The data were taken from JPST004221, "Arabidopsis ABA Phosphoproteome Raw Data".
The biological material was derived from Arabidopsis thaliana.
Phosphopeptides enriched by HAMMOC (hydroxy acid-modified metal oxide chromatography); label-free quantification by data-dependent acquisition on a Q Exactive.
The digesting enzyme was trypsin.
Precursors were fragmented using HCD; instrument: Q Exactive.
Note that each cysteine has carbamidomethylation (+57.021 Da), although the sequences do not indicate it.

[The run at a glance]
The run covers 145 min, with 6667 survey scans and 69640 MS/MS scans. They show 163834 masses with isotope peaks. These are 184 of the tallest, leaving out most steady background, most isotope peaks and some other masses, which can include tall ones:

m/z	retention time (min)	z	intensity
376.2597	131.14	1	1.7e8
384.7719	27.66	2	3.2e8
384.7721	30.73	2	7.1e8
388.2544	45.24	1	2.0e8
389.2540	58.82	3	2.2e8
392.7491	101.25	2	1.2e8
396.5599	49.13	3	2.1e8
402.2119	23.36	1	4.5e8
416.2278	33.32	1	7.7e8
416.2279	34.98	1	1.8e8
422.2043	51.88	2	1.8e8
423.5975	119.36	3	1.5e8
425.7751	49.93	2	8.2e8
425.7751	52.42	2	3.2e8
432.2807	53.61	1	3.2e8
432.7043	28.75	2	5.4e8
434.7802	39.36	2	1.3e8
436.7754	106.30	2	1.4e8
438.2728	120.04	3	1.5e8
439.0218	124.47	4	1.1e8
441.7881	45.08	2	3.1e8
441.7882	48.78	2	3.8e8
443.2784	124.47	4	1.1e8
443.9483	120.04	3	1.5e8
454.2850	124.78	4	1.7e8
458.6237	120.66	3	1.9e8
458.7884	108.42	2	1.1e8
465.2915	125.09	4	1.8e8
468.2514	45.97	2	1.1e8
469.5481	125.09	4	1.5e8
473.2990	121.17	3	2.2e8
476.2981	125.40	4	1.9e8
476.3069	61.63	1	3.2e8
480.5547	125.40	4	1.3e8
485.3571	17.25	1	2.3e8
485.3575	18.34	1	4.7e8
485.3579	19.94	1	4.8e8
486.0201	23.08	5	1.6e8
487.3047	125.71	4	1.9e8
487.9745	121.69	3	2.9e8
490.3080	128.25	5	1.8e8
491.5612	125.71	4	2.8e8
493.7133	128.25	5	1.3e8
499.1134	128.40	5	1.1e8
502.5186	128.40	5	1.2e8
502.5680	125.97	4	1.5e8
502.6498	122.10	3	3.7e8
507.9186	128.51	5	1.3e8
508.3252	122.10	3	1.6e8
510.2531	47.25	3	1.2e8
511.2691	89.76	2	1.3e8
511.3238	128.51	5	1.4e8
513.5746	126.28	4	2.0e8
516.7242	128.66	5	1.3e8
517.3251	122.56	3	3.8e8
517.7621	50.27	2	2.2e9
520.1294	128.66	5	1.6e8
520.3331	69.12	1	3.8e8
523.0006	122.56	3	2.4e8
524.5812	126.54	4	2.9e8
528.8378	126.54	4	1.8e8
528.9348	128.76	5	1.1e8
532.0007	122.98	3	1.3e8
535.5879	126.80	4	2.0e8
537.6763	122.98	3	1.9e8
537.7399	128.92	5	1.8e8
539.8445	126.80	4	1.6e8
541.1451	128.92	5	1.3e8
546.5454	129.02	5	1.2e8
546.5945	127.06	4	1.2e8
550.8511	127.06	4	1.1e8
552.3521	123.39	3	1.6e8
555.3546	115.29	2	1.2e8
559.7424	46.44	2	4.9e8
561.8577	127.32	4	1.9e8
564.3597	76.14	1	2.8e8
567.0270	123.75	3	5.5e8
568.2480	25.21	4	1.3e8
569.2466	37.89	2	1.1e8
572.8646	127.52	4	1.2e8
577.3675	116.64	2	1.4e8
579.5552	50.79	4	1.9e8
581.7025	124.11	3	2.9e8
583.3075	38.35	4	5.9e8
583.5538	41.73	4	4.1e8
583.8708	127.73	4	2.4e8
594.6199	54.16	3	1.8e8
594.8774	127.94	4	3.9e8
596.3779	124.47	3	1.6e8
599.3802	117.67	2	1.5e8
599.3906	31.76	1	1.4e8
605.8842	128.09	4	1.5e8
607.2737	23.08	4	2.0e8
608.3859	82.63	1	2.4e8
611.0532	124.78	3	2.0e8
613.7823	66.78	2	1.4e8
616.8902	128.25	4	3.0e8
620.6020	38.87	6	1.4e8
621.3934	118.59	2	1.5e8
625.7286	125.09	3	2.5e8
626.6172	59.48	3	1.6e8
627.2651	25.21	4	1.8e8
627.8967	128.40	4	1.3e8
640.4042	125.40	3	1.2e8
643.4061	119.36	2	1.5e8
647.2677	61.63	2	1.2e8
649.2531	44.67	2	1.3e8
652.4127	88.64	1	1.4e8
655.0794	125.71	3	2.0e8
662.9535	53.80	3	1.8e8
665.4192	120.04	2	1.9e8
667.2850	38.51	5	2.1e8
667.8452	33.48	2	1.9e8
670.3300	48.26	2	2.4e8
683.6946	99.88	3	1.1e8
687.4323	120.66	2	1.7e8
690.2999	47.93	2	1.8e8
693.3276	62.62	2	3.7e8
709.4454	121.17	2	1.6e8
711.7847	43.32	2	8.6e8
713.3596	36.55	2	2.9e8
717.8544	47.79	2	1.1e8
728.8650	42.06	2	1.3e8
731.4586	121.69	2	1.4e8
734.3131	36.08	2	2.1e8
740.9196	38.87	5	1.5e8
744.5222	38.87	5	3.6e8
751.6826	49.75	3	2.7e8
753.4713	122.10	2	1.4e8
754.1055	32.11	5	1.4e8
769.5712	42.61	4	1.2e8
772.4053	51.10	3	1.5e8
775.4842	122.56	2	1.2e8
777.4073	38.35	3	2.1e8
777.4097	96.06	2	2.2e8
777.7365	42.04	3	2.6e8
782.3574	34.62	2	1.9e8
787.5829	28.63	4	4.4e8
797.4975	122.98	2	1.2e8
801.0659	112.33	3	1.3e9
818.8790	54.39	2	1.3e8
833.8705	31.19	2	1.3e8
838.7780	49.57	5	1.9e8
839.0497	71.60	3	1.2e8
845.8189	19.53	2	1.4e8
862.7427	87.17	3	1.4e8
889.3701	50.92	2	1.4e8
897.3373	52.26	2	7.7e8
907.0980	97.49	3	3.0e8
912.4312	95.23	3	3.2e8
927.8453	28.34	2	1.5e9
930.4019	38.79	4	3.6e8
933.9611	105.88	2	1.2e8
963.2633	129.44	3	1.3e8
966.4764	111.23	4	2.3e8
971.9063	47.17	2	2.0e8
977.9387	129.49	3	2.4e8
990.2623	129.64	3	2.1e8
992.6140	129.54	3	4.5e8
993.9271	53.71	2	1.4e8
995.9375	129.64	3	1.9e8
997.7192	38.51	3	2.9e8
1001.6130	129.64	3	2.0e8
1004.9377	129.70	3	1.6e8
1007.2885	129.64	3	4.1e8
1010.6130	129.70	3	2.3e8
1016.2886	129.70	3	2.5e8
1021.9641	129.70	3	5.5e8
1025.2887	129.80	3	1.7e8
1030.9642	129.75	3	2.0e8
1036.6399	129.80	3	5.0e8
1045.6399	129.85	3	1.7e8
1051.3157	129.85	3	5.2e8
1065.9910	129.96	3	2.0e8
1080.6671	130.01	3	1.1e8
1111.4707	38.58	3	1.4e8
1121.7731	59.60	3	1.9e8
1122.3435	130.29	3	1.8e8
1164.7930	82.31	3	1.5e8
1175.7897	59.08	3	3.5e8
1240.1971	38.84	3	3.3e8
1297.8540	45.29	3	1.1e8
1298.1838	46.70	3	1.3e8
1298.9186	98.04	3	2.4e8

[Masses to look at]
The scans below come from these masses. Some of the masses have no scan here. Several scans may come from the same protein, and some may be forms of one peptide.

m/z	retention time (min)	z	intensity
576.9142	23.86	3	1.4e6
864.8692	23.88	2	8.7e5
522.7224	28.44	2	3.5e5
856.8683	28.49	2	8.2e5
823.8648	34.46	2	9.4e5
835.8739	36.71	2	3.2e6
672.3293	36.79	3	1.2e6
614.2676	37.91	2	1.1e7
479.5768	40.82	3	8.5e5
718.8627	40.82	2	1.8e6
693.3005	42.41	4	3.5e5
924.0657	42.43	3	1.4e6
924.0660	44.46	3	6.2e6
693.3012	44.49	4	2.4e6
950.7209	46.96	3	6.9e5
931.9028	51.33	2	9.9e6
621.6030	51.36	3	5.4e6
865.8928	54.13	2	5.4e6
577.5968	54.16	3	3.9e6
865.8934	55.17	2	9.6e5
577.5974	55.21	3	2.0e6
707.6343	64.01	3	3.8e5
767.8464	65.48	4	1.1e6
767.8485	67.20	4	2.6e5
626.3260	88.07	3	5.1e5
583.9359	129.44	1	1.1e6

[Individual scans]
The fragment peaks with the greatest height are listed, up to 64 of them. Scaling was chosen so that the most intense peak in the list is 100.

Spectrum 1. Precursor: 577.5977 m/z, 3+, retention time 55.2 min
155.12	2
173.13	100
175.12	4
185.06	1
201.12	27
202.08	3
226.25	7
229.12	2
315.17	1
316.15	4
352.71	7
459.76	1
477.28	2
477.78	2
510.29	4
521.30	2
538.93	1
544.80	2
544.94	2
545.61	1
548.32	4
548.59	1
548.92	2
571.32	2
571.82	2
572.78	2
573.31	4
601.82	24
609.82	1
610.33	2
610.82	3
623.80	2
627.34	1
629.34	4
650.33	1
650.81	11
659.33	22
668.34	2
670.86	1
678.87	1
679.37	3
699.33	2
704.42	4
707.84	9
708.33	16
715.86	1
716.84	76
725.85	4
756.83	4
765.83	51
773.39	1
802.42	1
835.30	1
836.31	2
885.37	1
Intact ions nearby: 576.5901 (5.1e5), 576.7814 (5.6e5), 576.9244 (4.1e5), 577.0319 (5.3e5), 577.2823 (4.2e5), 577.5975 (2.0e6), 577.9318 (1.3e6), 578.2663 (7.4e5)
Plausible peptides:
  SLDDGGS[Phospho]TVDRPYLR	near certain, 98%
Protein: Uncharacterized protein (AN1_LOCUS1855, A0A654EBN1)
Peaks accounted for:
173.13 → a2+
175.12 → y1+
201.12 → b2+
229.12 → int. LD
316.15 → b3+
352.71 → y5++
459.76 → y7++
510.29 → y8++
544.80 → y9-H3PO4++
544.94 → parent-H3PO4+++
548.32 → y4+
548.59 → y14+++
548.92 → y14+++ isotope
573.31 → y10-H3PO4++
601.82 → y11-H3PO4++
650.81 → y11++
659.33 → y12-H3PO4++
704.42 → y5+
708.33 → y12++
716.84 → y13-H3PO4++
756.83 → y13-H2O++
765.83 → y13++
773.39 → y14-H3PO4++
802.42 → y6-NH3+

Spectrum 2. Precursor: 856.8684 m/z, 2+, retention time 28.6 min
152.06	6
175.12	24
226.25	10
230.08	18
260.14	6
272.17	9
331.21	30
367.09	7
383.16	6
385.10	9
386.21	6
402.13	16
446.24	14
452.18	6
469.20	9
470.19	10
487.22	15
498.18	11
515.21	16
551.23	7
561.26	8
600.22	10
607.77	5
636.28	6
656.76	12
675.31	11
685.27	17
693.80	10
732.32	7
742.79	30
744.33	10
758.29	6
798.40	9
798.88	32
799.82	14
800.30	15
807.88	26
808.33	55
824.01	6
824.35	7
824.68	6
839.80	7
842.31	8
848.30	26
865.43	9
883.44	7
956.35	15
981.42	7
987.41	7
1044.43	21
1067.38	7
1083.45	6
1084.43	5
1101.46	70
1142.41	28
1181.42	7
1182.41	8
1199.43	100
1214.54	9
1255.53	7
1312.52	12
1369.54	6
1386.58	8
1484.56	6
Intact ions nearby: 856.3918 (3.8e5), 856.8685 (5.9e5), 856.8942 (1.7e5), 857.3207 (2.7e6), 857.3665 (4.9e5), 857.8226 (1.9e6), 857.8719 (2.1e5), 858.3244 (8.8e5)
Plausible peptides:
  MKEEDVS[Phospho]SQNVNPR	toss-up, 55%
  MKEEDVSS[Phospho]QNVNPR	long shot, 35%
The fragments leave the site open.
Protein: Uncharacterized protein (AN1_LOCUS1855, A0A654EBN1)
Peaks accounted for, taking the likeliest candidate:
175.12 → y1+
260.14 → b2+
272.17 → y2+
386.21 → y3+
732.32 → b6+
807.88 → parent-H3PO4++
883.44 → y8-H3PO4+
981.42 → y8+

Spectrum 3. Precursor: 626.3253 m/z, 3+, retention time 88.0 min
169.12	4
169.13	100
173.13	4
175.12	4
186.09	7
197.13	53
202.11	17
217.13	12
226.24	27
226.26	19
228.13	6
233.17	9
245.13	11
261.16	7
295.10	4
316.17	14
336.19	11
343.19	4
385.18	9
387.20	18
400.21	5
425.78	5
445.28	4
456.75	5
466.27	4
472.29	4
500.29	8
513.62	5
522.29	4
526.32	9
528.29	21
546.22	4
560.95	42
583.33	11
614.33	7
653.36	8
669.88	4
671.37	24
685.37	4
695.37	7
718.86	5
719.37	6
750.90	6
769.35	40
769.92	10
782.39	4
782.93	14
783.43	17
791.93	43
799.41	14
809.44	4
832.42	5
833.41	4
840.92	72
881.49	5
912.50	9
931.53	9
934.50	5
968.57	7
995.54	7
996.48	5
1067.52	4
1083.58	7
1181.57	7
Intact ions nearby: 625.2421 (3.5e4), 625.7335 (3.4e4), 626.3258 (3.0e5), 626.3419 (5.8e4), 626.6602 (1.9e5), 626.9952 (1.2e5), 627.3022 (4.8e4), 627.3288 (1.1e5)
Plausible peptides:
  PVPFAAINANLPETS[Phospho]KK	likely, 80%
  PVPFAAINANLPET[Phospho]SKK	long shot, 15%
The fragments leave the site open.
Protein: Uncharacterized protein (AN1_LOCUS1855, A0A654EBN1)
Peaks accounted for, taking the likeliest candidate:
169.13 → a2+
186.09 → int. NA
197.13 → b2+
217.13 → int. PF-CO
228.13 → int. IN
245.13 → int. PF
316.17 → int. PFA
336.19 → y6-H3PO4++
385.18 → y6++
387.20 → int. PFAA
445.28 → y4-H3PO4+
500.29 → int. PFAAI
560.95 → y15+++
583.33 → b6+
614.33 → int. PFAAIN
669.88 → y13-H3PO4++
671.37 → y6-H3PO4+
718.86 → y13++
719.37 → y13++ isotope
769.35 → y6+
791.93 → y15-H3PO4++
832.42 → y15-NH3++
840.92 → y15++
881.49 → b9+
995.54 → b10+
996.48 → y8+
1067.52 → y9+
1083.58 → y10-H3PO4+

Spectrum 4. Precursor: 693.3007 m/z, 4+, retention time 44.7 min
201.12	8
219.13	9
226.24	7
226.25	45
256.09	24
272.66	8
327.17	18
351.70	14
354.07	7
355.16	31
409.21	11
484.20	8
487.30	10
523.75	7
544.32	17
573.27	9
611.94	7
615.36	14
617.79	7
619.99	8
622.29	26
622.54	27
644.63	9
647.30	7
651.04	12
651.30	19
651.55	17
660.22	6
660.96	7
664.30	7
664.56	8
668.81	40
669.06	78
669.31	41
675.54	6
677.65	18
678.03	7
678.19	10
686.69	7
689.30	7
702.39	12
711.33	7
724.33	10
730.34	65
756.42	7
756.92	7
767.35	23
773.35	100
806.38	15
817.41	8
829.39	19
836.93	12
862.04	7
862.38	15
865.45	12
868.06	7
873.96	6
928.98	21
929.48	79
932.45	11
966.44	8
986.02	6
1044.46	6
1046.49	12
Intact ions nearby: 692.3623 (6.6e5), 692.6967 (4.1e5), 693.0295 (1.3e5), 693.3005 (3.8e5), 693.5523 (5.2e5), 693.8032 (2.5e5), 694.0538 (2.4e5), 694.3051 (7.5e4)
Plausible peptides:
  ADS[Phospho]VEGTVVDRDGDEVNDDSAGPSKR	very likely, 95%
Protein: Uncharacterized protein (AN1_LOCUS1855, A0A654EBN1)
Peaks accounted for:
201.12 → int. TV
256.09 → b3-H3PO4+
272.66 → y5++
351.70 → y7++
354.07 → b3+
355.16 → b4-H3PO4+
409.21 → y8++
484.20 → b5-H3PO4+
487.30 → y4+
523.75 → y10++
544.32 → y5+
573.27 → y11++
615.36 → y6+
644.63 → y18+++
668.81 → parent-H3PO4++++
669.06 → parent-H3PO4++++ isotope
669.31 → parent-H3PO4++++ 2nd isotope
675.54 → y25++++
677.65 → y19+++
702.39 → y7+
711.33 → y20+++
730.34 → y21+++
773.35 → y22+++
806.38 → y23+++
817.41 → y8+
862.04 → y24+++
862.38 → y24+++ isotope
932.45 → y9+
966.44 → y18++
1046.49 → y10+

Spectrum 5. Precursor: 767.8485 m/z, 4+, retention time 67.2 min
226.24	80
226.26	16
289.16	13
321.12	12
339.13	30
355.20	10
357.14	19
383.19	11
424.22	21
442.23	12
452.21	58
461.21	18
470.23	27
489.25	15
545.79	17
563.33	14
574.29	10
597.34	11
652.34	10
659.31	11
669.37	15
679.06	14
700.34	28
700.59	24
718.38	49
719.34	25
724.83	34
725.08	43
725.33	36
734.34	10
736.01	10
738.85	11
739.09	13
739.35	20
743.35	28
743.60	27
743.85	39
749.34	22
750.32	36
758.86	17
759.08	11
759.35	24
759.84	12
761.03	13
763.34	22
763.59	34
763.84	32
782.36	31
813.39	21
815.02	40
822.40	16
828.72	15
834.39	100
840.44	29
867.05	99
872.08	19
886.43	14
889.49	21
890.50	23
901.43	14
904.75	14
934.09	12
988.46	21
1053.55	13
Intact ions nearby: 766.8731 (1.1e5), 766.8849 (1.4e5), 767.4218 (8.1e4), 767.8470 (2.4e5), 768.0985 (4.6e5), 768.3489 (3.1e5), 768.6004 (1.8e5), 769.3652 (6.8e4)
Plausible peptides:
  DGPSLGVS[Phospho]GGSVGM[Oxidation]GASHEAEIHGADVSVHR	toss-up, 60%
  DGPSLGVSGGS[Phospho]VGM[Oxidation]GASHEAEIHGADVSVHR	long shot, 30%
The fragments leave the site open.
Protein: Uncharacterized protein (AN1_LOCUS1855, A0A654EBN1)
Peaks accounted for, taking the likeliest candidate:
339.13 → b4-H2O+
355.20 → int. GPSL
357.14 → b4+
442.23 → a5+
452.21 → b5-H2O+
470.23 → b5+
489.25 → y9++
545.79 → y10++
597.34 → y5+
659.31 → y19+++
724.83 → y29++++
725.08 → y29++++ isotope
725.33 → y29++++ 2nd isotope
743.35 → parent-H3PO4++++
743.60 → parent-H3PO4++++ isotope
743.85 → parent-H3PO4++++ 2nd isotope
759.35 → y23+++
763.34 → parent-H2O++++
763.59 → parent-NH3++++
763.84 → parent-NH3++++ isotope
813.39 → y15-H2O++
815.02 → y24+++
822.40 → y15++
840.44 → y8+
867.05 → y26+++
886.43 → y17++
904.75 → y27+++
988.46 → y19++

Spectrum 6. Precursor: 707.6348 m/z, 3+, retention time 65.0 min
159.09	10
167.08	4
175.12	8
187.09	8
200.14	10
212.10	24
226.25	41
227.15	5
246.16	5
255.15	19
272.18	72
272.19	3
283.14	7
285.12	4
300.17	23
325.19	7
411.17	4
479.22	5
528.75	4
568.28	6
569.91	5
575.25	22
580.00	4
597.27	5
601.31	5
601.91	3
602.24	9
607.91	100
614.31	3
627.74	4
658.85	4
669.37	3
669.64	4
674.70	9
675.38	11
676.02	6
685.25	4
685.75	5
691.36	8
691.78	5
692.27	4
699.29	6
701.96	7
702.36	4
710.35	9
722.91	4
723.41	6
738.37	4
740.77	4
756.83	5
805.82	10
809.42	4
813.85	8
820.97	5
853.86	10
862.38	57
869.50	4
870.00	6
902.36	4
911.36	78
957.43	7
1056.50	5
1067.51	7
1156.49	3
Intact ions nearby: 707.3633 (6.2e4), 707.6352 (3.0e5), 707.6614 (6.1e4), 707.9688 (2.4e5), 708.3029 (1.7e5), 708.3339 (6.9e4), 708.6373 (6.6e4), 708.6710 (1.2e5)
Plausible peptides:
  WLPNIQDCEEHSAQS[Phospho]AR	likely, 70%
  WLPNIQDCEEHS[Phospho]AQSAR	long shot, 30%
The fragments leave the site open.
Protein: Uncharacterized protein (AN1_LOCUS1855, A0A654EBN1)
Peaks accounted for, taking the likeliest candidate:
159.09 → W immonium
175.12 → y1+
212.10 → int. PN
246.16 → y2+
272.18 → a2+
300.17 → b2+
325.19 → int. LPN
568.28 → int. PNIQD
601.31 → y6-H3PO4+
607.91 → y15+++
627.74 → y10++
685.25 → y11++
685.75 → y11++ isotope
699.29 → y6+
701.96 → parent-NH3+++
738.37 → y7-H3PO4+
740.77 → y12-NH3++
756.83 → y13-H3PO4++
805.82 → y13++
813.85 → y14-H3PO4++
862.38 → y15-H3PO4++
902.36 → y15-H2O++
911.36 → y15++

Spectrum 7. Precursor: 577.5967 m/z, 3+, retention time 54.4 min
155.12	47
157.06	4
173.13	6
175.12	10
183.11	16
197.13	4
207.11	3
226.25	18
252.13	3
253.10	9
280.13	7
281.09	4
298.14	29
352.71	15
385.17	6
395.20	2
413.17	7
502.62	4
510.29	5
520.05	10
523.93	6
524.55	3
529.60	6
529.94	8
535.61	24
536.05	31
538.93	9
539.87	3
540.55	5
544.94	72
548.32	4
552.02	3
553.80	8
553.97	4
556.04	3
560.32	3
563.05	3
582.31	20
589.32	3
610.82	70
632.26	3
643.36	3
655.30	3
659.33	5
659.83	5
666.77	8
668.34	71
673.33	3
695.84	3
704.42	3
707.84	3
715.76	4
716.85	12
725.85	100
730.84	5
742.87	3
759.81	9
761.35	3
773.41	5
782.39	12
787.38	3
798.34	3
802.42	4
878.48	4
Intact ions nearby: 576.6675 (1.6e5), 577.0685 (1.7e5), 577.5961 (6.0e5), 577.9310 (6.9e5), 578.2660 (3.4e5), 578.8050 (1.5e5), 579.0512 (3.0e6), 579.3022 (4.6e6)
Same precursor as scan 1. A modification may sit on another residue here, which would move the fragments between the two sites. The peaks in common include scan 1's y1+, y4+, y5+, y5++ and y8++.
Plausible peptides:
  S[Phospho]LDDGGSTVDRPYLR	near certain, 99%
Protein: Uncharacterized protein (AN1_LOCUS1855, A0A654EBN1)
Peaks accounted for:
175.12 → y1+
183.11 → b2-H3PO4+
253.10 → a2+
281.09 → b2+
298.14 → b3-H3PO4+
352.71 → y5++
413.17 → b4-H3PO4+
510.29 → y8++
544.94 → parent-H3PO4+++
548.32 → y4+
553.80 → y9++
582.31 → y10++
610.82 → y11++
659.33 → y12-H2O++
659.83 → y12-NH3++
668.34 → y12++
704.42 → y5+
716.85 → y13-H2O++
725.85 → y13++
782.39 → y14++
802.42 → y6-NH3+

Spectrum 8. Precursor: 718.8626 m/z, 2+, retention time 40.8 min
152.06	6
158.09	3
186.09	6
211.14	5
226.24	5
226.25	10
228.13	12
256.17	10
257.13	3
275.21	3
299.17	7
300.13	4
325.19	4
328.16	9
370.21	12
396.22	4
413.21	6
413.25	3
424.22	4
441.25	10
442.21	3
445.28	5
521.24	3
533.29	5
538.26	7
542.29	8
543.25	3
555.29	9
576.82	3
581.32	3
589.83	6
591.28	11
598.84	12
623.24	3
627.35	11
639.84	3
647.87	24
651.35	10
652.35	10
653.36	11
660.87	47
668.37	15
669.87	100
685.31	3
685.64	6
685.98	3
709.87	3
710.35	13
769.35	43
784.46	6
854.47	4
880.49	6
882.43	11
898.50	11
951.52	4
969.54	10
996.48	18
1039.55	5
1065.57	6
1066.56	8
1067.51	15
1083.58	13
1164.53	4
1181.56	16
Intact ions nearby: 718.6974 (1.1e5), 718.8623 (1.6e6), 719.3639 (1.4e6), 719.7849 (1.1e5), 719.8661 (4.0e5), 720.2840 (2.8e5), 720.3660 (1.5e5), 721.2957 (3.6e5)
Plausible peptides:
  AAINANLPETS[Phospho]KK	very likely, 95%
Protein: Uncharacterized protein (AN1_LOCUS1855, A0A654EBN1)
Peaks accounted for:
158.09 → int. NA-CO
186.09 → int. NA
211.14 → int. LP
228.13 → int. IN
256.17 → b3+
275.21 → y2+
299.17 → int. AIN
300.13 → int. NAN
325.19 → int. NLP
370.21 → b4+
396.22 → int. ANLP
413.21 → int. INAN
413.25 → a5+
424.22 → b5-NH3+
441.25 → b5+
442.21 → y3+
445.28 → y4-H3PO4+
538.26 → b6-NH3+
542.29 → y10-H3PO4++
543.25 → y4+
555.29 → b6+
591.28 → y10++
598.84 → y11-H3PO4++
623.24 → int. PETS[Phospho]K
651.35 → b7-NH3+
668.37 → b7+
669.87 → parent-H3PO4++
710.35 → parent-NH3++
769.35 → y6+
784.46 → y7-H3PO4+
882.43 → y7+
898.50 → y8-H3PO4+
969.54 → y9-H3PO4+
996.48 → y8+
1067.51 → y9+
1083.58 → y10-H3PO4+
1164.53 → y10-NH3+
1181.56 → y10+

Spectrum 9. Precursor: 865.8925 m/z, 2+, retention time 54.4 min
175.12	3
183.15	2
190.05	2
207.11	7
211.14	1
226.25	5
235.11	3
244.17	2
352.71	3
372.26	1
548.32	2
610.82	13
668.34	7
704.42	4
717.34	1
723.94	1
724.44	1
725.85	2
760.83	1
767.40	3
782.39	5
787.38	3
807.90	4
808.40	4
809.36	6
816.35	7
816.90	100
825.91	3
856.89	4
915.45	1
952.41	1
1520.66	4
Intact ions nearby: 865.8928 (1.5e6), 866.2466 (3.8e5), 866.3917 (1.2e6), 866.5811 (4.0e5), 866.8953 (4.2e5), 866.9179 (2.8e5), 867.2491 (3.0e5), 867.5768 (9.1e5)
The same neutral mass as scan 1, at another charge. A modification may sit on another residue here, which would move the fragments between the two sites. Recurring here: that scan's y1+, y4+ and y5+.
Plausible peptides:
  S[Phospho]LDDGGSTVDRPYLR	near certain, 99%
Protein: Uncharacterized protein (AN1_LOCUS1855, A0A654EBN1)
Peaks accounted for:
175.12 → y1+
548.32 → y4+
610.82 → y11++
668.34 → y12++
704.42 → y5+
717.34 → y13-NH3++
725.85 → y13++
782.39 → y14++
816.90 → parent-H3PO4++
856.89 → parent-H2O++

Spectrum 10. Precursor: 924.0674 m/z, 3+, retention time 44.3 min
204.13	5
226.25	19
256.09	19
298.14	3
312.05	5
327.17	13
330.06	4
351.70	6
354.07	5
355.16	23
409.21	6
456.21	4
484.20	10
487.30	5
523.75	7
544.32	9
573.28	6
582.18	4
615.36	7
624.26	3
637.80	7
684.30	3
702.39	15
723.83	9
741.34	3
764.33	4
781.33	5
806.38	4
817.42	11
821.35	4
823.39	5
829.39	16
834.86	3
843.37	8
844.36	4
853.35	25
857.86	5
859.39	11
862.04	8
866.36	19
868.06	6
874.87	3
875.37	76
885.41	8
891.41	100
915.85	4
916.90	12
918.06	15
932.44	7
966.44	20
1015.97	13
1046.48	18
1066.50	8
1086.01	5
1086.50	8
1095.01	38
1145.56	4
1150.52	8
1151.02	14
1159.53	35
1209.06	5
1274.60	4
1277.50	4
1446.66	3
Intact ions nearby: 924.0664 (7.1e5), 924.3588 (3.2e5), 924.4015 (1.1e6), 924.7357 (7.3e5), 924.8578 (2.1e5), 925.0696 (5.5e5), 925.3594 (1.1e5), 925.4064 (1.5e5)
Same neutral mass as scan 4, at another charge and at about the same time. Shared peaks include scan 4's y8++, y9+, y10+, y10++, y11++, y18++, y23+++ and y24+++.
Plausible peptides:
  ADS[Phospho]VEGTVVDRDGDEVNDDSAGPSKR	near certain, 99%
Protein: Uncharacterized protein (AN1_LOCUS1855, A0A654EBN1)
Peaks accounted for:
256.09 → b3-H3PO4+
351.70 → y7++
354.07 → b3+
355.16 → b4-H3PO4+
409.21 → y8++
484.20 → b5-H3PO4+
487.30 → y4+
523.75 → y10++
544.32 → y5+
573.28 → y11++
582.18 → b5+
615.36 → y6+
637.80 → y12++
702.39 → y7+
723.83 → y14++
741.34 → b8-H3PO4+
764.33 → b15-H3PO4++
806.38 → y23+++
817.42 → y8+
859.39 → y16++
862.04 → y24+++
891.41 → parent-H3PO4+++
916.90 → y17++
918.06 → parent-H2O+++
932.44 → y9+
966.44 → y18++
1015.97 → y19++
1046.48 → y10+
1066.50 → y20++
1086.01 → y21-H2O++
1086.50 → y21-NH3++
1095.01 → y21++
1145.56 → y11+
1150.52 → y22-H2O++
1151.02 → y22-NH3++
1159.53 → y22++
1209.06 → y23++
1274.60 → y12+
1446.66 → y14+

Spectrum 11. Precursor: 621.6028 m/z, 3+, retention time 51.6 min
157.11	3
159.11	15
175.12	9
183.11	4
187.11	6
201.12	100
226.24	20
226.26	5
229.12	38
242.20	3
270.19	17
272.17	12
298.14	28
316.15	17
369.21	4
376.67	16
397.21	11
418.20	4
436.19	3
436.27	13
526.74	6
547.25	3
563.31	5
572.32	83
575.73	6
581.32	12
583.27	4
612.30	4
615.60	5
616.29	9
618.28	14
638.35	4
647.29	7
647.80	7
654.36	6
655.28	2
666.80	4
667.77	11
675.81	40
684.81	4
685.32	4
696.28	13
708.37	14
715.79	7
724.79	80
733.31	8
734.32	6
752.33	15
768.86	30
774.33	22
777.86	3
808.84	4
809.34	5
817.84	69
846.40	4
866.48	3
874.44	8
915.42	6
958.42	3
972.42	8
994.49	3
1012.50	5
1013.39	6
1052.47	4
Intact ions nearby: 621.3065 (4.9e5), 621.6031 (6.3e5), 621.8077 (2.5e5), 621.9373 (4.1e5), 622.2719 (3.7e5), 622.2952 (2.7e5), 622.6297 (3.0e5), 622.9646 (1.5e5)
Plausible peptides:
  DLSVGGPSHS[Phospho]LDAENER	near certain, 99%
Protein: Uncharacterized protein (AN1_LOCUS1855, A0A654EBN1)
Peaks accounted for:
157.11 → y1-H2O+
159.11 → int. SV-CO
175.12 → y1+
187.11 → int. SV
201.12 → a2+
229.12 → b2+
298.14 → b3-H2O+
316.15 → b3+
397.21 → b4-H2O+
418.20 → y3+
526.74 → y9-H3PO4++
547.25 → y4+
575.73 → y9++
615.60 → parent-H2O+++
618.28 → y5+
647.29 → y12-H3PO4++
647.80 → y12-H3PO4++ isotope
667.77 → y11++
675.81 → y13-H3PO4++
696.28 → y12++
715.79 → y13-H2O++
724.79 → y13++
733.31 → y6+
768.86 → y15-H3PO4++
774.33 → y14++
808.84 → y15-H2O++
809.34 → y15-H2O++ isotope
817.84 → y15++
846.40 → y7+
915.42 → y8-H3PO4+
1013.39 → y8+
1052.47 → y9-H3PO4+

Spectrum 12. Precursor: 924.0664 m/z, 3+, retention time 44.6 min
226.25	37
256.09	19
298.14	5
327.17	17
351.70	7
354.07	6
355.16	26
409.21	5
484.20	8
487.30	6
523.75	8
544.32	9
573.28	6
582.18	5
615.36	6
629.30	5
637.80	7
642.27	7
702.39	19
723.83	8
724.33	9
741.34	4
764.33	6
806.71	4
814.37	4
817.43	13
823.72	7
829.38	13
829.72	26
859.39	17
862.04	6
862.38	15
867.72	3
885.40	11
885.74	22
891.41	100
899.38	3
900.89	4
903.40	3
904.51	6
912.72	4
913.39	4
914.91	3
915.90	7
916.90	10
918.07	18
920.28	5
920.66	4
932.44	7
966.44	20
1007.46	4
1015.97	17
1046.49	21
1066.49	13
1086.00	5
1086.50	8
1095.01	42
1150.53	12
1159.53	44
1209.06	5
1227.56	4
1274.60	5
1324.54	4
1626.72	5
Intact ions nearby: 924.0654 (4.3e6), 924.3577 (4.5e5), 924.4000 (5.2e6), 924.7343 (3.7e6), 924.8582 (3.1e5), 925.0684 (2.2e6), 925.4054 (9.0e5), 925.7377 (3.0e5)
Same precursor as scan 10 and at about the same time. Shared peaks include scan 10's y17++, y18++, y19++, y20++, y21++, y22++, y23++ and y24+++.
Plausible peptides:
  ADS[Phospho]VEGTVVDRDGDEVNDDSAGPSKR	near certain, 99%
Protein: Uncharacterized protein (AN1_LOCUS1855, A0A654EBN1)
Peaks accounted for:
256.09 → b3-H3PO4+
351.70 → y7++
354.07 → b3+
355.16 → b4-H3PO4+
409.21 → y8++
484.20 → b5-H3PO4+
487.30 → y4+
523.75 → y10++
544.32 → y5+
573.28 → y11++
582.18 → b5+
615.36 → y6+
629.30 → y12-NH3++
637.80 → y12++
642.27 → b7-H3PO4+
702.39 → y7+
723.83 → y14++
724.33 → y14++ isotope
741.34 → b8-H3PO4+
764.33 → b15-H3PO4++
817.43 → y8+
859.39 → y16++
862.04 → y24+++
862.38 → y24+++ isotope
891.41 → parent-H3PO4+++
916.90 → y17++
918.07 → parent-H2O+++
932.44 → y9+
966.44 → y18++
1007.46 → y19-NH3++
1015.97 → y19++
1046.49 → y10+
1066.49 → y20++
1086.00 → y21-H2O++
1086.50 → y21-NH3++
1095.01 → y21++
1150.53 → y22-H2O++
1159.53 → y22++
1209.06 → y23++
1274.60 → y12+
1324.54 → b12+
1626.72 → b16-H3PO4+

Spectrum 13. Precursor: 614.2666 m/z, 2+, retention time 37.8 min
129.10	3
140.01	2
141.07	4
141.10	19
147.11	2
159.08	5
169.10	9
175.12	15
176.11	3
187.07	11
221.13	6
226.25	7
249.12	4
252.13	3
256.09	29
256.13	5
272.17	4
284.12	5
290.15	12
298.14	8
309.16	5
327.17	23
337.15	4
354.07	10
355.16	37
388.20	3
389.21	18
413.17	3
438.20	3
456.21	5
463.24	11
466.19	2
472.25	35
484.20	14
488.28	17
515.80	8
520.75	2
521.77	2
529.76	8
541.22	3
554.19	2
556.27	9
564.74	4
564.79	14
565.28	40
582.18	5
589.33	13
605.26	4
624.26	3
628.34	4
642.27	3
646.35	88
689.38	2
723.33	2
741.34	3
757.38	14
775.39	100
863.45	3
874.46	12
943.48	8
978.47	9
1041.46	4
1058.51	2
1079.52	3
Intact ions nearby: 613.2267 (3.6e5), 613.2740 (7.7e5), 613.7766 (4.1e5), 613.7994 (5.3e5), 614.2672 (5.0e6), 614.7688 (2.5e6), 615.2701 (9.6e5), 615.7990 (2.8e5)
Relative to scan 12, this peptide measures about 1542.66 Da lighter. The peaks in common include scan 12's b3+ and b5+. Moved by the same mass, divided by the ion's charge: that scan's y22++ to 388.20 (y7++ here).
Plausible peptides:
  ADS[Phospho]VEGTVVDR	near certain, 99%
Protein: Uncharacterized protein (AN1_LOCUS1855, A0A654EBN1)
Peaks accounted for:
159.08 → a2+
175.12 → y1+
187.07 → b2+
256.09 → b3-H3PO4+
290.15 → y2+
354.07 → b3+
355.16 → b4-H3PO4+
388.20 → y7++
389.21 → y3+
472.25 → y9-H3PO4++
484.20 → b5-H3PO4+
488.28 → y4+
529.76 → y10-H3PO4++
541.22 → b6-H3PO4+
554.19 → a5+
565.28 → parent-H3PO4++
582.18 → b5+
589.33 → y5+
605.26 → parent-H2O++
628.34 → y6-H2O+
642.27 → b7-H3PO4+
646.35 → y6+
741.34 → b8-H3PO4+
757.38 → y7-H2O+
775.39 → y7+
874.46 → y8+
943.48 → y9-H3PO4+
1041.46 → y9+
1058.51 → y10-H3PO4+

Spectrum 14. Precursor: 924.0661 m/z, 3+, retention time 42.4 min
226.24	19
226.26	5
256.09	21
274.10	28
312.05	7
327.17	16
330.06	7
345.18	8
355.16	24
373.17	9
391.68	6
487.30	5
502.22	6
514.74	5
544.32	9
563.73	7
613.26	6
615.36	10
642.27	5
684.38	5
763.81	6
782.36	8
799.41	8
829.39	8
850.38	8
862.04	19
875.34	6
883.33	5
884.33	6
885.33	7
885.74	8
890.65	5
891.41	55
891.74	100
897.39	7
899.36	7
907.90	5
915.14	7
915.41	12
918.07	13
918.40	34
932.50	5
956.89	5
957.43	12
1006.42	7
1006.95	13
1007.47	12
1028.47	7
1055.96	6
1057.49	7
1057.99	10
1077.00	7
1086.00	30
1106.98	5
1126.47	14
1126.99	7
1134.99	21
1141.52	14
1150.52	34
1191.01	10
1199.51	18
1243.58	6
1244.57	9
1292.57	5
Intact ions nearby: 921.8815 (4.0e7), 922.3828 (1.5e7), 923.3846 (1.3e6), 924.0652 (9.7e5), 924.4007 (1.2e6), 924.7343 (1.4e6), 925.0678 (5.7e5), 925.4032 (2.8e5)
The same precursor as scan 12, but 2 min earlier. A modification may sit on another residue here, which would move the fragments between the two sites. Recurring here: scan 12's y4+, y5+, y6+ and y24+++.
Plausible peptides:
  ADSVEGTVVDRDGDEVNDDS[Phospho]AGPSKR	near certain, 99%
Protein: Uncharacterized protein (AN1_LOCUS1855, A0A654EBN1)
Peaks accounted for:
256.09 → b3-H2O+
274.10 → b3+
345.18 → a4+
355.16 → b4-H2O+
373.17 → b4+
391.68 → y7++
487.30 → y4+
502.22 → b5+
514.74 → y10-H3PO4++
544.32 → y5+
563.73 → y10++
613.26 → y11++
615.36 → y6+
642.27 → b7-H2O+
684.38 → y7-H3PO4+
763.81 → y14++
782.36 → y7+
799.41 → y8-H3PO4+
850.38 → y16-H3PO4++
862.04 → y24+++
891.41 → parent-H3PO4+++
891.74 → parent-H3PO4+++ isotope
897.39 → y8+
907.90 → y17-H3PO4++
918.07 → parent-H2O+++
918.40 → parent-NH3+++
956.89 → y17++
957.43 → y18-H3PO4++
1006.42 → y18++
1028.47 → y10-H3PO4+
1055.96 → y19++
1057.49 → y20-H3PO4++
1057.99 → y20-H3PO4++ isotope
1086.00 → y21-H3PO4++
1134.99 → y21++
1150.52 → y22-H3PO4++
1191.01 → y22-NH3++
1199.51 → y22++
1243.58 → y24-H3PO4++
1244.57 → b12+
1292.57 → y24++

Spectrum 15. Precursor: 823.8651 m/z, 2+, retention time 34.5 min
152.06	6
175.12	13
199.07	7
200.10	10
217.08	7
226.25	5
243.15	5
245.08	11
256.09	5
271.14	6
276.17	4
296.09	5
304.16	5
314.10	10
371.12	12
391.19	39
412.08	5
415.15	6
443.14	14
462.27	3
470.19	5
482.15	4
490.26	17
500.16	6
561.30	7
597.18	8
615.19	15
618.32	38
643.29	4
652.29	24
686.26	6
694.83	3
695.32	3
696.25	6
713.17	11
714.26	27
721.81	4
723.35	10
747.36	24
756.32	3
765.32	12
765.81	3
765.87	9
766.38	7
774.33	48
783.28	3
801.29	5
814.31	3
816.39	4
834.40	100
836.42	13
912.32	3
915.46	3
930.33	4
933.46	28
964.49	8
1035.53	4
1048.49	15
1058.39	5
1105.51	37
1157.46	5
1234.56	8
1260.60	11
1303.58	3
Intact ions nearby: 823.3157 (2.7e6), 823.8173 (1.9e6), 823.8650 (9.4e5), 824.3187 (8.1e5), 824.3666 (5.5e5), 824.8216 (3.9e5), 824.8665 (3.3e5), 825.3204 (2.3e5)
Plausible peptides:
  AAGAS[Phospho]SSAQLNM[Oxidation]SVTR	toss-up, 45%
  AAGASS[Phospho]SAQLNM[Oxidation]SVTR	long shot, 30%
  AAGASSS[Phospho]AQLNM[Oxidation]SVTR	long shot, 15%
The fragments leave the site open.
Protein: Uncharacterized protein (AN1_LOCUS1855, A0A654EBN1)
Peaks accounted for, taking the likeliest candidate:
175.12 → y1+
200.10 → b3+
243.15 → a4+
271.14 → b4+
276.17 → y2+
462.27 → y4+
723.35 → y6+
964.49 → y8+
1035.53 → y9+

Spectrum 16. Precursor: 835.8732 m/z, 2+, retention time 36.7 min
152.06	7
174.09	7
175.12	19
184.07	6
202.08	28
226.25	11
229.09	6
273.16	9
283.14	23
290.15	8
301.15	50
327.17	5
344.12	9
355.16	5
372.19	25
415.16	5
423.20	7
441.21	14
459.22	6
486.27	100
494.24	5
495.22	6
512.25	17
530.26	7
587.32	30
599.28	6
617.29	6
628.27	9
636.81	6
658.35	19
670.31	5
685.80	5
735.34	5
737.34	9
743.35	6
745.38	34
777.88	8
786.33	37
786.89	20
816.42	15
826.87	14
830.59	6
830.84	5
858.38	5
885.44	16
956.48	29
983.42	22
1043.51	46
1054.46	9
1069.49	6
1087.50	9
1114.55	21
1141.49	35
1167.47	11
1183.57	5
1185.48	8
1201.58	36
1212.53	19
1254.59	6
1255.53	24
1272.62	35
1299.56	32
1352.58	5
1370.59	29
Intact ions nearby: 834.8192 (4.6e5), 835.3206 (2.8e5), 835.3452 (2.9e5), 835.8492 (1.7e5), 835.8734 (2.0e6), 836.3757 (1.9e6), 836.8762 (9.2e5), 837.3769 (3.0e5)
Plausible peptides:
  NSVASASAS[Phospho]ASATPVDR	near certain, 99%
Protein: Uncharacterized protein (AN1_LOCUS1855, A0A654EBN1)
Peaks accounted for:
174.09 → a2+
175.12 → y1+
184.07 → b2-H2O+
202.08 → b2+
273.16 → a3+
283.14 → b3-H2O+
290.15 → y2+
301.15 → b3+
355.16 → b4-NH3+
372.19 → b4+
441.21 → b5-H2O+
459.22 → b5+
486.27 → y4+
512.25 → b6-H2O+
530.26 → b6+
587.32 → y5+
599.28 → b7-H2O+
617.29 → b7+
636.81 → y14-H3PO4++
658.35 → y6+
670.31 → b8-H2O+
685.80 → y14++
735.34 → y15++
745.38 → y7+
786.89 → parent-H3PO4++
816.42 → y8+
826.87 → parent-H2O++
885.44 → y9-H3PO4+
956.48 → y10-H3PO4+
983.42 → y9+
1043.51 → y11-H3PO4+
1054.46 → y10+
1087.50 → b13-H3PO4+
1114.55 → y12-H3PO4+
1141.49 → y11+
1167.47 → b13-H2O+
1185.48 → b13+
1201.58 → y13-H3PO4+
1212.53 → y12+
1272.62 → y14-H3PO4+
1299.56 → y13+
1352.58 → y14-H2O+
1370.59 → y14+

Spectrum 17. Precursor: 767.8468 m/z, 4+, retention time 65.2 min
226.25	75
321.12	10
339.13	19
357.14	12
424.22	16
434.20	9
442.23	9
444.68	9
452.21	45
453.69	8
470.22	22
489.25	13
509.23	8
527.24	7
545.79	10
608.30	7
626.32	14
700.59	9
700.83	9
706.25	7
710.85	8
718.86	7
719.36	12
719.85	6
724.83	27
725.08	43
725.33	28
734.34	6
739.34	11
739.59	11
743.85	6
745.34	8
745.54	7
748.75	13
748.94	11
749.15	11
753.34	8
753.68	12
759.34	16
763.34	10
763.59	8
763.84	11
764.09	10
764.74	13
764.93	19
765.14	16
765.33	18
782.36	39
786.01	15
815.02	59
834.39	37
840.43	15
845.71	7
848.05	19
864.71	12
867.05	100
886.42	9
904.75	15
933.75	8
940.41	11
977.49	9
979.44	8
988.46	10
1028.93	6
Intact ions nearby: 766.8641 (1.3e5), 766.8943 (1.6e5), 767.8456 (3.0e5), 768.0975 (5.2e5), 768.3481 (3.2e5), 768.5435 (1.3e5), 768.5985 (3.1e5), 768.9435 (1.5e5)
Plausible peptides:
  DGPSLGVSGGS[Phospho]VGM[Oxidation]GASHEAEIHGADVSVHR	likely, 65%
  DGPSLGVS[Phospho]GGSVGM[Oxidation]GASHEAEIHGADVSVHR	long shot, 15%
  DGPSLGVSGGSVGM[Oxidation]GAS[Phospho]HEAEIHGADVSVHR	long shot, 5%
The fragments leave the site open.
Protein: Uncharacterized protein (AN1_LOCUS1855, A0A654EBN1)
Peaks accounted for, taking the likeliest candidate:
339.13 → b4-H2O+
357.14 → b4+
442.23 → a5+
452.21 → b5-H2O+
470.22 → b5+
489.25 → y9++
509.23 → b6-H2O+
527.24 → b6+
545.79 → y10++
608.30 → b7-H2O+
626.32 → b7+
724.83 → y29++++
725.08 → y29++++ isotope
725.33 → y29++++ 2nd isotope
763.34 → parent-H2O++++
763.59 → parent-NH3++++
763.84 → parent-NH3++++ isotope
764.09 → parent-NH3++++ 2nd isotope
786.01 → y23+++
815.02 → y24+++
840.43 → y8+
848.05 → y25+++
867.05 → y26+++
886.42 → y17++
904.75 → y27+++
933.75 → y28+++
977.49 → y9+
979.44 → y19-H2O++
988.46 → y19++

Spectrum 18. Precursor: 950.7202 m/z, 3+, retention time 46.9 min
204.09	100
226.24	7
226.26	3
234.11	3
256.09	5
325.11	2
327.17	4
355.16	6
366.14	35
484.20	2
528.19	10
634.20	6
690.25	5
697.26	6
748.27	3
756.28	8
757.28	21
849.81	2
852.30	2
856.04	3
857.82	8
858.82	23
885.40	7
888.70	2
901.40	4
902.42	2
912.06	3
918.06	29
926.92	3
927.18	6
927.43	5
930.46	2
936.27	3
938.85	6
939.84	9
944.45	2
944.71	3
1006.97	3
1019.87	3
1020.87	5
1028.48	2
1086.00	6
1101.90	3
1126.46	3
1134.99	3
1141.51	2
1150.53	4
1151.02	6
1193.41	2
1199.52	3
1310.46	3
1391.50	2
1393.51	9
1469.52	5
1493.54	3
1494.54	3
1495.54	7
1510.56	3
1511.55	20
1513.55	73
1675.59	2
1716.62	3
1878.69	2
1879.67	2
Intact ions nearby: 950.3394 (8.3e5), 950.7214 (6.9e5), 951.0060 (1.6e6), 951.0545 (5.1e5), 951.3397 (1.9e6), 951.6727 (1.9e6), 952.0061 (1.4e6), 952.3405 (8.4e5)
Plausible peptides:
  ADS[Phospho]VEGTVVDRDGDEVNDDSAGPS[Phospho]KR	toss-up, 40%
  ADS[Phospho]VEGTVVDRDGDEVNDDS[Phospho]AGPSKR	long shot, 20%
The fragments leave the site open.
Protein: Uncharacterized protein (AN1_LOCUS1855, A0A654EBN1), if the peptide is right
Peaks accounted for, taking the likeliest candidate:
256.09 → b3-H3PO4+
355.16 → b4-H3PO4+
484.20 → b5-H3PO4+
888.70 → y24+++
918.06 → parent-H3PO4+++
944.71 → parent-H2O+++
1006.97 → y19-H3PO4++
1028.48 → y10-H3PO4+
1086.00 → y21-H3PO4++
1126.46 → y10+
1134.99 → y21++
1150.53 → y22-H3PO4++
1151.02 → y22-H3PO4++ isotope
1199.52 → y22++

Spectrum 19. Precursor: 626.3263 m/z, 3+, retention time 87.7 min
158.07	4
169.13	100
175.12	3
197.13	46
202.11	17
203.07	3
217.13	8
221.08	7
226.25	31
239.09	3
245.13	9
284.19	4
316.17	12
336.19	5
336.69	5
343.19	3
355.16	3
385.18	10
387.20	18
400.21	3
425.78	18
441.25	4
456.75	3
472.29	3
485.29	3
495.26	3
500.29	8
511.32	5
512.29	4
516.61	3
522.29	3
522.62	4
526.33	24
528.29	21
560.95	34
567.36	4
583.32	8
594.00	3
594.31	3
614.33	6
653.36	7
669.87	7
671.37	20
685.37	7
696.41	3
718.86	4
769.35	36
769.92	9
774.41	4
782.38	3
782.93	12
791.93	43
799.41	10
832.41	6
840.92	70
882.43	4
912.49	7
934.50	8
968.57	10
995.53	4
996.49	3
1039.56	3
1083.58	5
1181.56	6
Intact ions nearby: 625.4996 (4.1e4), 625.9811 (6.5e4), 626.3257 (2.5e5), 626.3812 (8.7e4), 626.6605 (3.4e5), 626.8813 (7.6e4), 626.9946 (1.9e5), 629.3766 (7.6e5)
Compared with scan 8, the neutral mass is about 440.25 Da heavier. The peaks in common include that scan's y6+, y7+ and y10+. Shifted by that mass: scan 8's b3+ to 696.41 (b7+ here), b6+ to 995.53 (b10+ here).
Plausible peptides:
  PVPFAAINANLPETS[Phospho]KK	likely, 80%
  PVPFAAINANLPET[Phospho]SKK	long shot, 15%
The fragments leave the site open.
Protein: Uncharacterized protein (AN1_LOCUS1855, A0A654EBN1)
Peaks accounted for, taking the likeliest candidate:
169.13 → a2+
197.13 → b2+
217.13 → int. PF-CO
245.13 → int. PF
316.17 → int. PFA
336.19 → y6-H3PO4++
385.18 → y6++
387.20 → int. PFAA
441.25 → b4+
500.29 → int. PFAAI
512.29 → b5+
560.95 → y15+++
583.32 → b6+
614.33 → int. PFAAIN
669.87 → y13-H3PO4++
671.37 → y6-H3PO4+
696.41 → b7+
718.86 → y13++
769.35 → y6+
791.93 → y15-H3PO4++
832.41 → y15-NH3++
840.92 → y15++
882.43 → y7+
995.53 → b10+
1083.58 → y10-H3PO4+
1181.56 → y10+

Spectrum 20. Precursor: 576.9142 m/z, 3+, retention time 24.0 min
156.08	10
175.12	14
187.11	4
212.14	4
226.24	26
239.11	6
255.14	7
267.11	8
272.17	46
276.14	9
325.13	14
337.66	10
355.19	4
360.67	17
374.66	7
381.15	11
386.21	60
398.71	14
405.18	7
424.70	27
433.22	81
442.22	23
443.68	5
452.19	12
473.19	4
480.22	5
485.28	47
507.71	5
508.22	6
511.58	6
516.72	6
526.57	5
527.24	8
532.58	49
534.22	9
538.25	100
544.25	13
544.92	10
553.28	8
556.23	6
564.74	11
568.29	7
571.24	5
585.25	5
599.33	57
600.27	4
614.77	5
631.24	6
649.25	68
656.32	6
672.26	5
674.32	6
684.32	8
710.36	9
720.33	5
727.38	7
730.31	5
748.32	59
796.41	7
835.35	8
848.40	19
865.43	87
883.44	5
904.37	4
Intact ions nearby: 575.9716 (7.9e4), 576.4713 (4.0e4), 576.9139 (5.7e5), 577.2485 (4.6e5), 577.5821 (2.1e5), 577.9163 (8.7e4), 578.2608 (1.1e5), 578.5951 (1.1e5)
Plausible peptides:
  M[Oxidation]KEEDVSS[Phospho]QNVNPR	near certain, 99%
Protein: Uncharacterized protein (AN1_LOCUS1855, A0A654EBN1)
Peaks accounted for:
175.12 → y1+
187.11 → int. VS
212.14 → b2-CH4SO+
255.14 → y2-NH3+
272.17 → y2+
276.14 → b2+
325.13 → b5++
374.66 → b6++
386.21 → y3+
398.71 → y7-H3PO4++
405.18 → b3+
442.22 → y8-H3PO4++
473.19 → int. EEDV
485.28 → y4+
516.72 → b9-H3PO4++
534.22 → b4+
544.25 → parent-H3PO4+++
585.25 → b5-CH4SO+
599.33 → y5+
631.24 → b5-H2O+
649.25 → b5+
672.26 → b11++
684.32 → b6-CH4SO+
710.36 → y6-NH3+
720.33 → a6+
727.38 → y6+
730.31 → b6-H2O+
748.32 → b6+
796.41 → y7-H3PO4+
835.35 → b7+
883.44 → y8-H3PO4+
904.37 → b8-H3PO4+

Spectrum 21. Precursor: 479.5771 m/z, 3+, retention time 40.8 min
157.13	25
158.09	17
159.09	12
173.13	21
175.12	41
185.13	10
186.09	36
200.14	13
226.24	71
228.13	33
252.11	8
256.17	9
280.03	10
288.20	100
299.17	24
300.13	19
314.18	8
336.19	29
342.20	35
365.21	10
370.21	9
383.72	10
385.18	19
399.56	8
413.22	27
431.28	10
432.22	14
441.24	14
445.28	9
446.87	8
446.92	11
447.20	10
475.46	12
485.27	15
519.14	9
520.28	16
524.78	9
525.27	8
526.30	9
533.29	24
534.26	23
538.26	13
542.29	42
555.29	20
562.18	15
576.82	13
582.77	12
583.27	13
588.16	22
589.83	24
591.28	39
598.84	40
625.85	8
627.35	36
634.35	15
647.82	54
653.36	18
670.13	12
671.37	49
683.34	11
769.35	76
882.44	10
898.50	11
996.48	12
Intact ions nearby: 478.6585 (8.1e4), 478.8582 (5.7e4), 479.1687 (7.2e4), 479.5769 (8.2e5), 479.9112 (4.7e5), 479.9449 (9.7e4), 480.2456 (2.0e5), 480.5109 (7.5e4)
The same neutral mass as scan 8, at another charge and at about the same time. The peaks in common include that scan's b3+, b4+, b5+, b6+, y6+, y7+, y8+ and y10++.
Plausible peptides:
  AAINANLPETS[Phospho]KK	likely, 80%
  AAINANLPET[Phospho]SKK	long shot, 20%
The fragments leave the site open.
Protein: Uncharacterized protein (AN1_LOCUS1855, A0A654EBN1)
Peaks accounted for, taking the likeliest candidate:
256.17 → b3+
299.17 → int. AIN
300.13 → int. NAN
336.19 → y6-H3PO4++
370.21 → b4+
385.18 → y6++
413.22 → int. INAN
432.22 → y11+++
441.24 → b5+
445.28 → y4-H3PO4+
446.92 → parent-H3PO4+++
485.27 → y9-H3PO4++
534.26 → y9++
538.26 → b6-NH3+
542.29 → y10-H3PO4++
555.29 → b6+
582.77 → y10-NH3++
591.28 → y10++
598.84 → y11-H3PO4++
634.35 → y12-H3PO4++
647.82 → y11++
671.37 → y6-H3PO4+
683.34 → y12++
769.35 → y6+
882.44 → y7+
898.50 → y8-H3PO4+
996.48 → y8+

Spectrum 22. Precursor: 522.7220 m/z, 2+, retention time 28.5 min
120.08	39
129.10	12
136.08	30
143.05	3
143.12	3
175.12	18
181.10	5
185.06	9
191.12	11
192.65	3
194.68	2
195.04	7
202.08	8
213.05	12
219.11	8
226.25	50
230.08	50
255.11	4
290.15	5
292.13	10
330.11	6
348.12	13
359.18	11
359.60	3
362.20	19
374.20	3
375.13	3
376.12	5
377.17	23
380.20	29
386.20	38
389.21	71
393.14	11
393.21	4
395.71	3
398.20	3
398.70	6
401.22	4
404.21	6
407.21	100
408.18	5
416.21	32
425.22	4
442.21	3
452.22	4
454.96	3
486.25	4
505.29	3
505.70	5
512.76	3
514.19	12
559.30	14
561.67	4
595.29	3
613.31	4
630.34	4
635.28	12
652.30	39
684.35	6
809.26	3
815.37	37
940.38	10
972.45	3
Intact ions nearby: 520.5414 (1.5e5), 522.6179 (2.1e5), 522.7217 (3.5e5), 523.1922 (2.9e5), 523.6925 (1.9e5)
Plausible peptides:
  DNYQFSDR	near certain, 99%
Protein: Uncharacterized protein (AN1_LOCUS1855, A0A654EBN1)
Peaks accounted for:
120.08 → F immonium
136.08 → Y immonium
175.12 → y1+
202.08 → a2+
213.05 → b2-NH3+
230.08 → b2+
290.15 → y2+
375.13 → b3-H2O+
376.12 → b3-NH3+
377.17 → y3+
393.14 → b3+
408.18 → y6++
635.28 → y5-NH3+
652.30 → y5+
815.37 → y6+

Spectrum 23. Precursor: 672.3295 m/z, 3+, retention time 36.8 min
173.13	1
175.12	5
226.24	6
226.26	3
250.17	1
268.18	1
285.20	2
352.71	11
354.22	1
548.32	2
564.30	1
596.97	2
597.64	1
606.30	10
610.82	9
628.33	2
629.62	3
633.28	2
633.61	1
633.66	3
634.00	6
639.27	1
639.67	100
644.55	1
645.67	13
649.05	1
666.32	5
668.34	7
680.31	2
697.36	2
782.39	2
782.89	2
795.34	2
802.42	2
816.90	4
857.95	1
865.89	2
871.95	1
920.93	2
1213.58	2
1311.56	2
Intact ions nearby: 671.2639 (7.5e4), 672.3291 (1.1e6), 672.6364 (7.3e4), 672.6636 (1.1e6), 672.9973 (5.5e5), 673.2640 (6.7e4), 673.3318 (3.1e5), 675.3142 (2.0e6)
Relative to scan 1, this peptide measures about 284.20 Da heavier. The peaks in common include scan 1's y1+, y4+ and y5++.
Plausible peptides:
  KRS[Phospho]LDDGGSTVDRPYLR	very likely, 90%
Protein: Uncharacterized protein (AN1_LOCUS1855, A0A654EBN1)
Peaks accounted for:
175.12 → y1+
268.18 → b2-NH3+
285.20 → b2+
352.71 → y5++
354.22 → b3-H3PO4+
548.32 → y4+
610.82 → y11++
639.67 → parent-H3PO4+++
666.32 → parent-H2O+++
668.34 → y12++
680.31 → b5+
697.36 → b6-H3PO4+
782.39 → y14++
782.89 → y14++ isotope
795.34 → b6+
802.42 → y6-NH3+
816.90 → y15-H3PO4++
865.89 → y15++
871.95 → b16-H3PO4++
920.93 → b16++
1213.58 → b12-H3PO4+
1311.56 → b12+

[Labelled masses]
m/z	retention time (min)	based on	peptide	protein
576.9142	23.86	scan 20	M[Oxidation]KEEDVSS[Phospho]QNVNPR	Uncharacterized protein (A0A654EBN1)
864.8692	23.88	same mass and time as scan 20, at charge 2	M[Oxidation]KEEDVSS[Phospho]QNVNPR	Uncharacterized protein (A0A654EBN1)
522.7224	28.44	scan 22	DNYQFSDR	Uncharacterized protein (A0A654EBN1)
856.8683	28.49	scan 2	MKEEDVS[Phospho]SQNVNPR (site uncertain)	Uncharacterized protein (A0A654EBN1)
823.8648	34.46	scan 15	AAGAS[Phospho]SSAQLNM[Oxidation]SVTR (site uncertain)	Uncharacterized protein (A0A654EBN1)
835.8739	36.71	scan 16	NSVASASAS[Phospho]ASATPVDR	Uncharacterized protein (A0A654EBN1)
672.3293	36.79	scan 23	KRS[Phospho]LDDGGSTVDRPYLR	Uncharacterized protein (A0A654EBN1)
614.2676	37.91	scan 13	ADS[Phospho]VEGTVVDR	Uncharacterized protein (A0A654EBN1)
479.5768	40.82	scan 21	AAINANLPETS[Phospho]KK (site uncertain)	Uncharacterized protein (A0A654EBN1)
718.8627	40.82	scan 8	AAINANLPETS[Phospho]KK	Uncharacterized protein (A0A654EBN1)
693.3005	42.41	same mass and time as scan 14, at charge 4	ADSVEGTVVDRDGDEVNDDS[Phospho]AGPSKR	Uncharacterized protein (A0A654EBN1)
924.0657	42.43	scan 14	ADSVEGTVVDRDGDEVNDDS[Phospho]AGPSKR	Uncharacterized protein (A0A654EBN1)
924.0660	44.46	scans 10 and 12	ADS[Phospho]VEGTVVDRDGDEVNDDSAGPSKR	Uncharacterized protein (A0A654EBN1)
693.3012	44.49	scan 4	ADS[Phospho]VEGTVVDRDGDEVNDDSAGPSKR	Uncharacterized protein (A0A654EBN1)
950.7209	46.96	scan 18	ADS[Phospho]VEGTVVDRDGDEVNDDSAGPS[Phospho]KR (only a guess)	Uncharacterized protein (A0A654EBN1), if the peptide is right
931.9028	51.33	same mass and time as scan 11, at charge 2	DLSVGGPSHS[Phospho]LDAENER	Uncharacterized protein (A0A654EBN1)
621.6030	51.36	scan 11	DLSVGGPSHS[Phospho]LDAENER	Uncharacterized protein (A0A654EBN1)
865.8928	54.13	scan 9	S[Phospho]LDDGGSTVDRPYLR	Uncharacterized protein (A0A654EBN1)
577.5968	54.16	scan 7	S[Phospho]LDDGGSTVDRPYLR	Uncharacterized protein (A0A654EBN1)
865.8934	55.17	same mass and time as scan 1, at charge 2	SLDDGGS[Phospho]TVDRPYLR	Uncharacterized protein (A0A654EBN1)
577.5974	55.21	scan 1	SLDDGGS[Phospho]TVDRPYLR	Uncharacterized protein (A0A654EBN1)
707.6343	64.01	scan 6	WLPNIQDCEEHSAQS[Phospho]AR (site uncertain)	Uncharacterized protein (A0A654EBN1)
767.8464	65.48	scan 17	DGPSLGVSGGS[Phospho]VGM[Oxidation]GASHEAEIHGADVSVHR (site uncertain)	Uncharacterized protein (A0A654EBN1)
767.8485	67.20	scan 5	DGPSLGVS[Phospho]GGSVGM[Oxidation]GASHEAEIHGADVSVHR (site uncertain)	Uncharacterized protein (A0A654EBN1)
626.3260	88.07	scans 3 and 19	PVPFAAINANLPETS[Phospho]KK (site uncertain)	Uncharacterized protein (A0A654EBN1)
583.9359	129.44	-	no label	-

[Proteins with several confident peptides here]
- Scans 1, 2, 3, 4, 5, 6, 7, 8, 9, 10, 11, 12, 13, 14, 15, 16, 17, 19, 20, 21, 22 and 23: 13 peptides of Uncharacterized protein (AN1_LOCUS1855, A0A654EBN1). These scans cover residues 1-14, 18-34, 274-290, 361-377, 430-453, 483-499, 503-528, 545-561 and 684-714 of its 958 residues. Scan 18 may belong here too.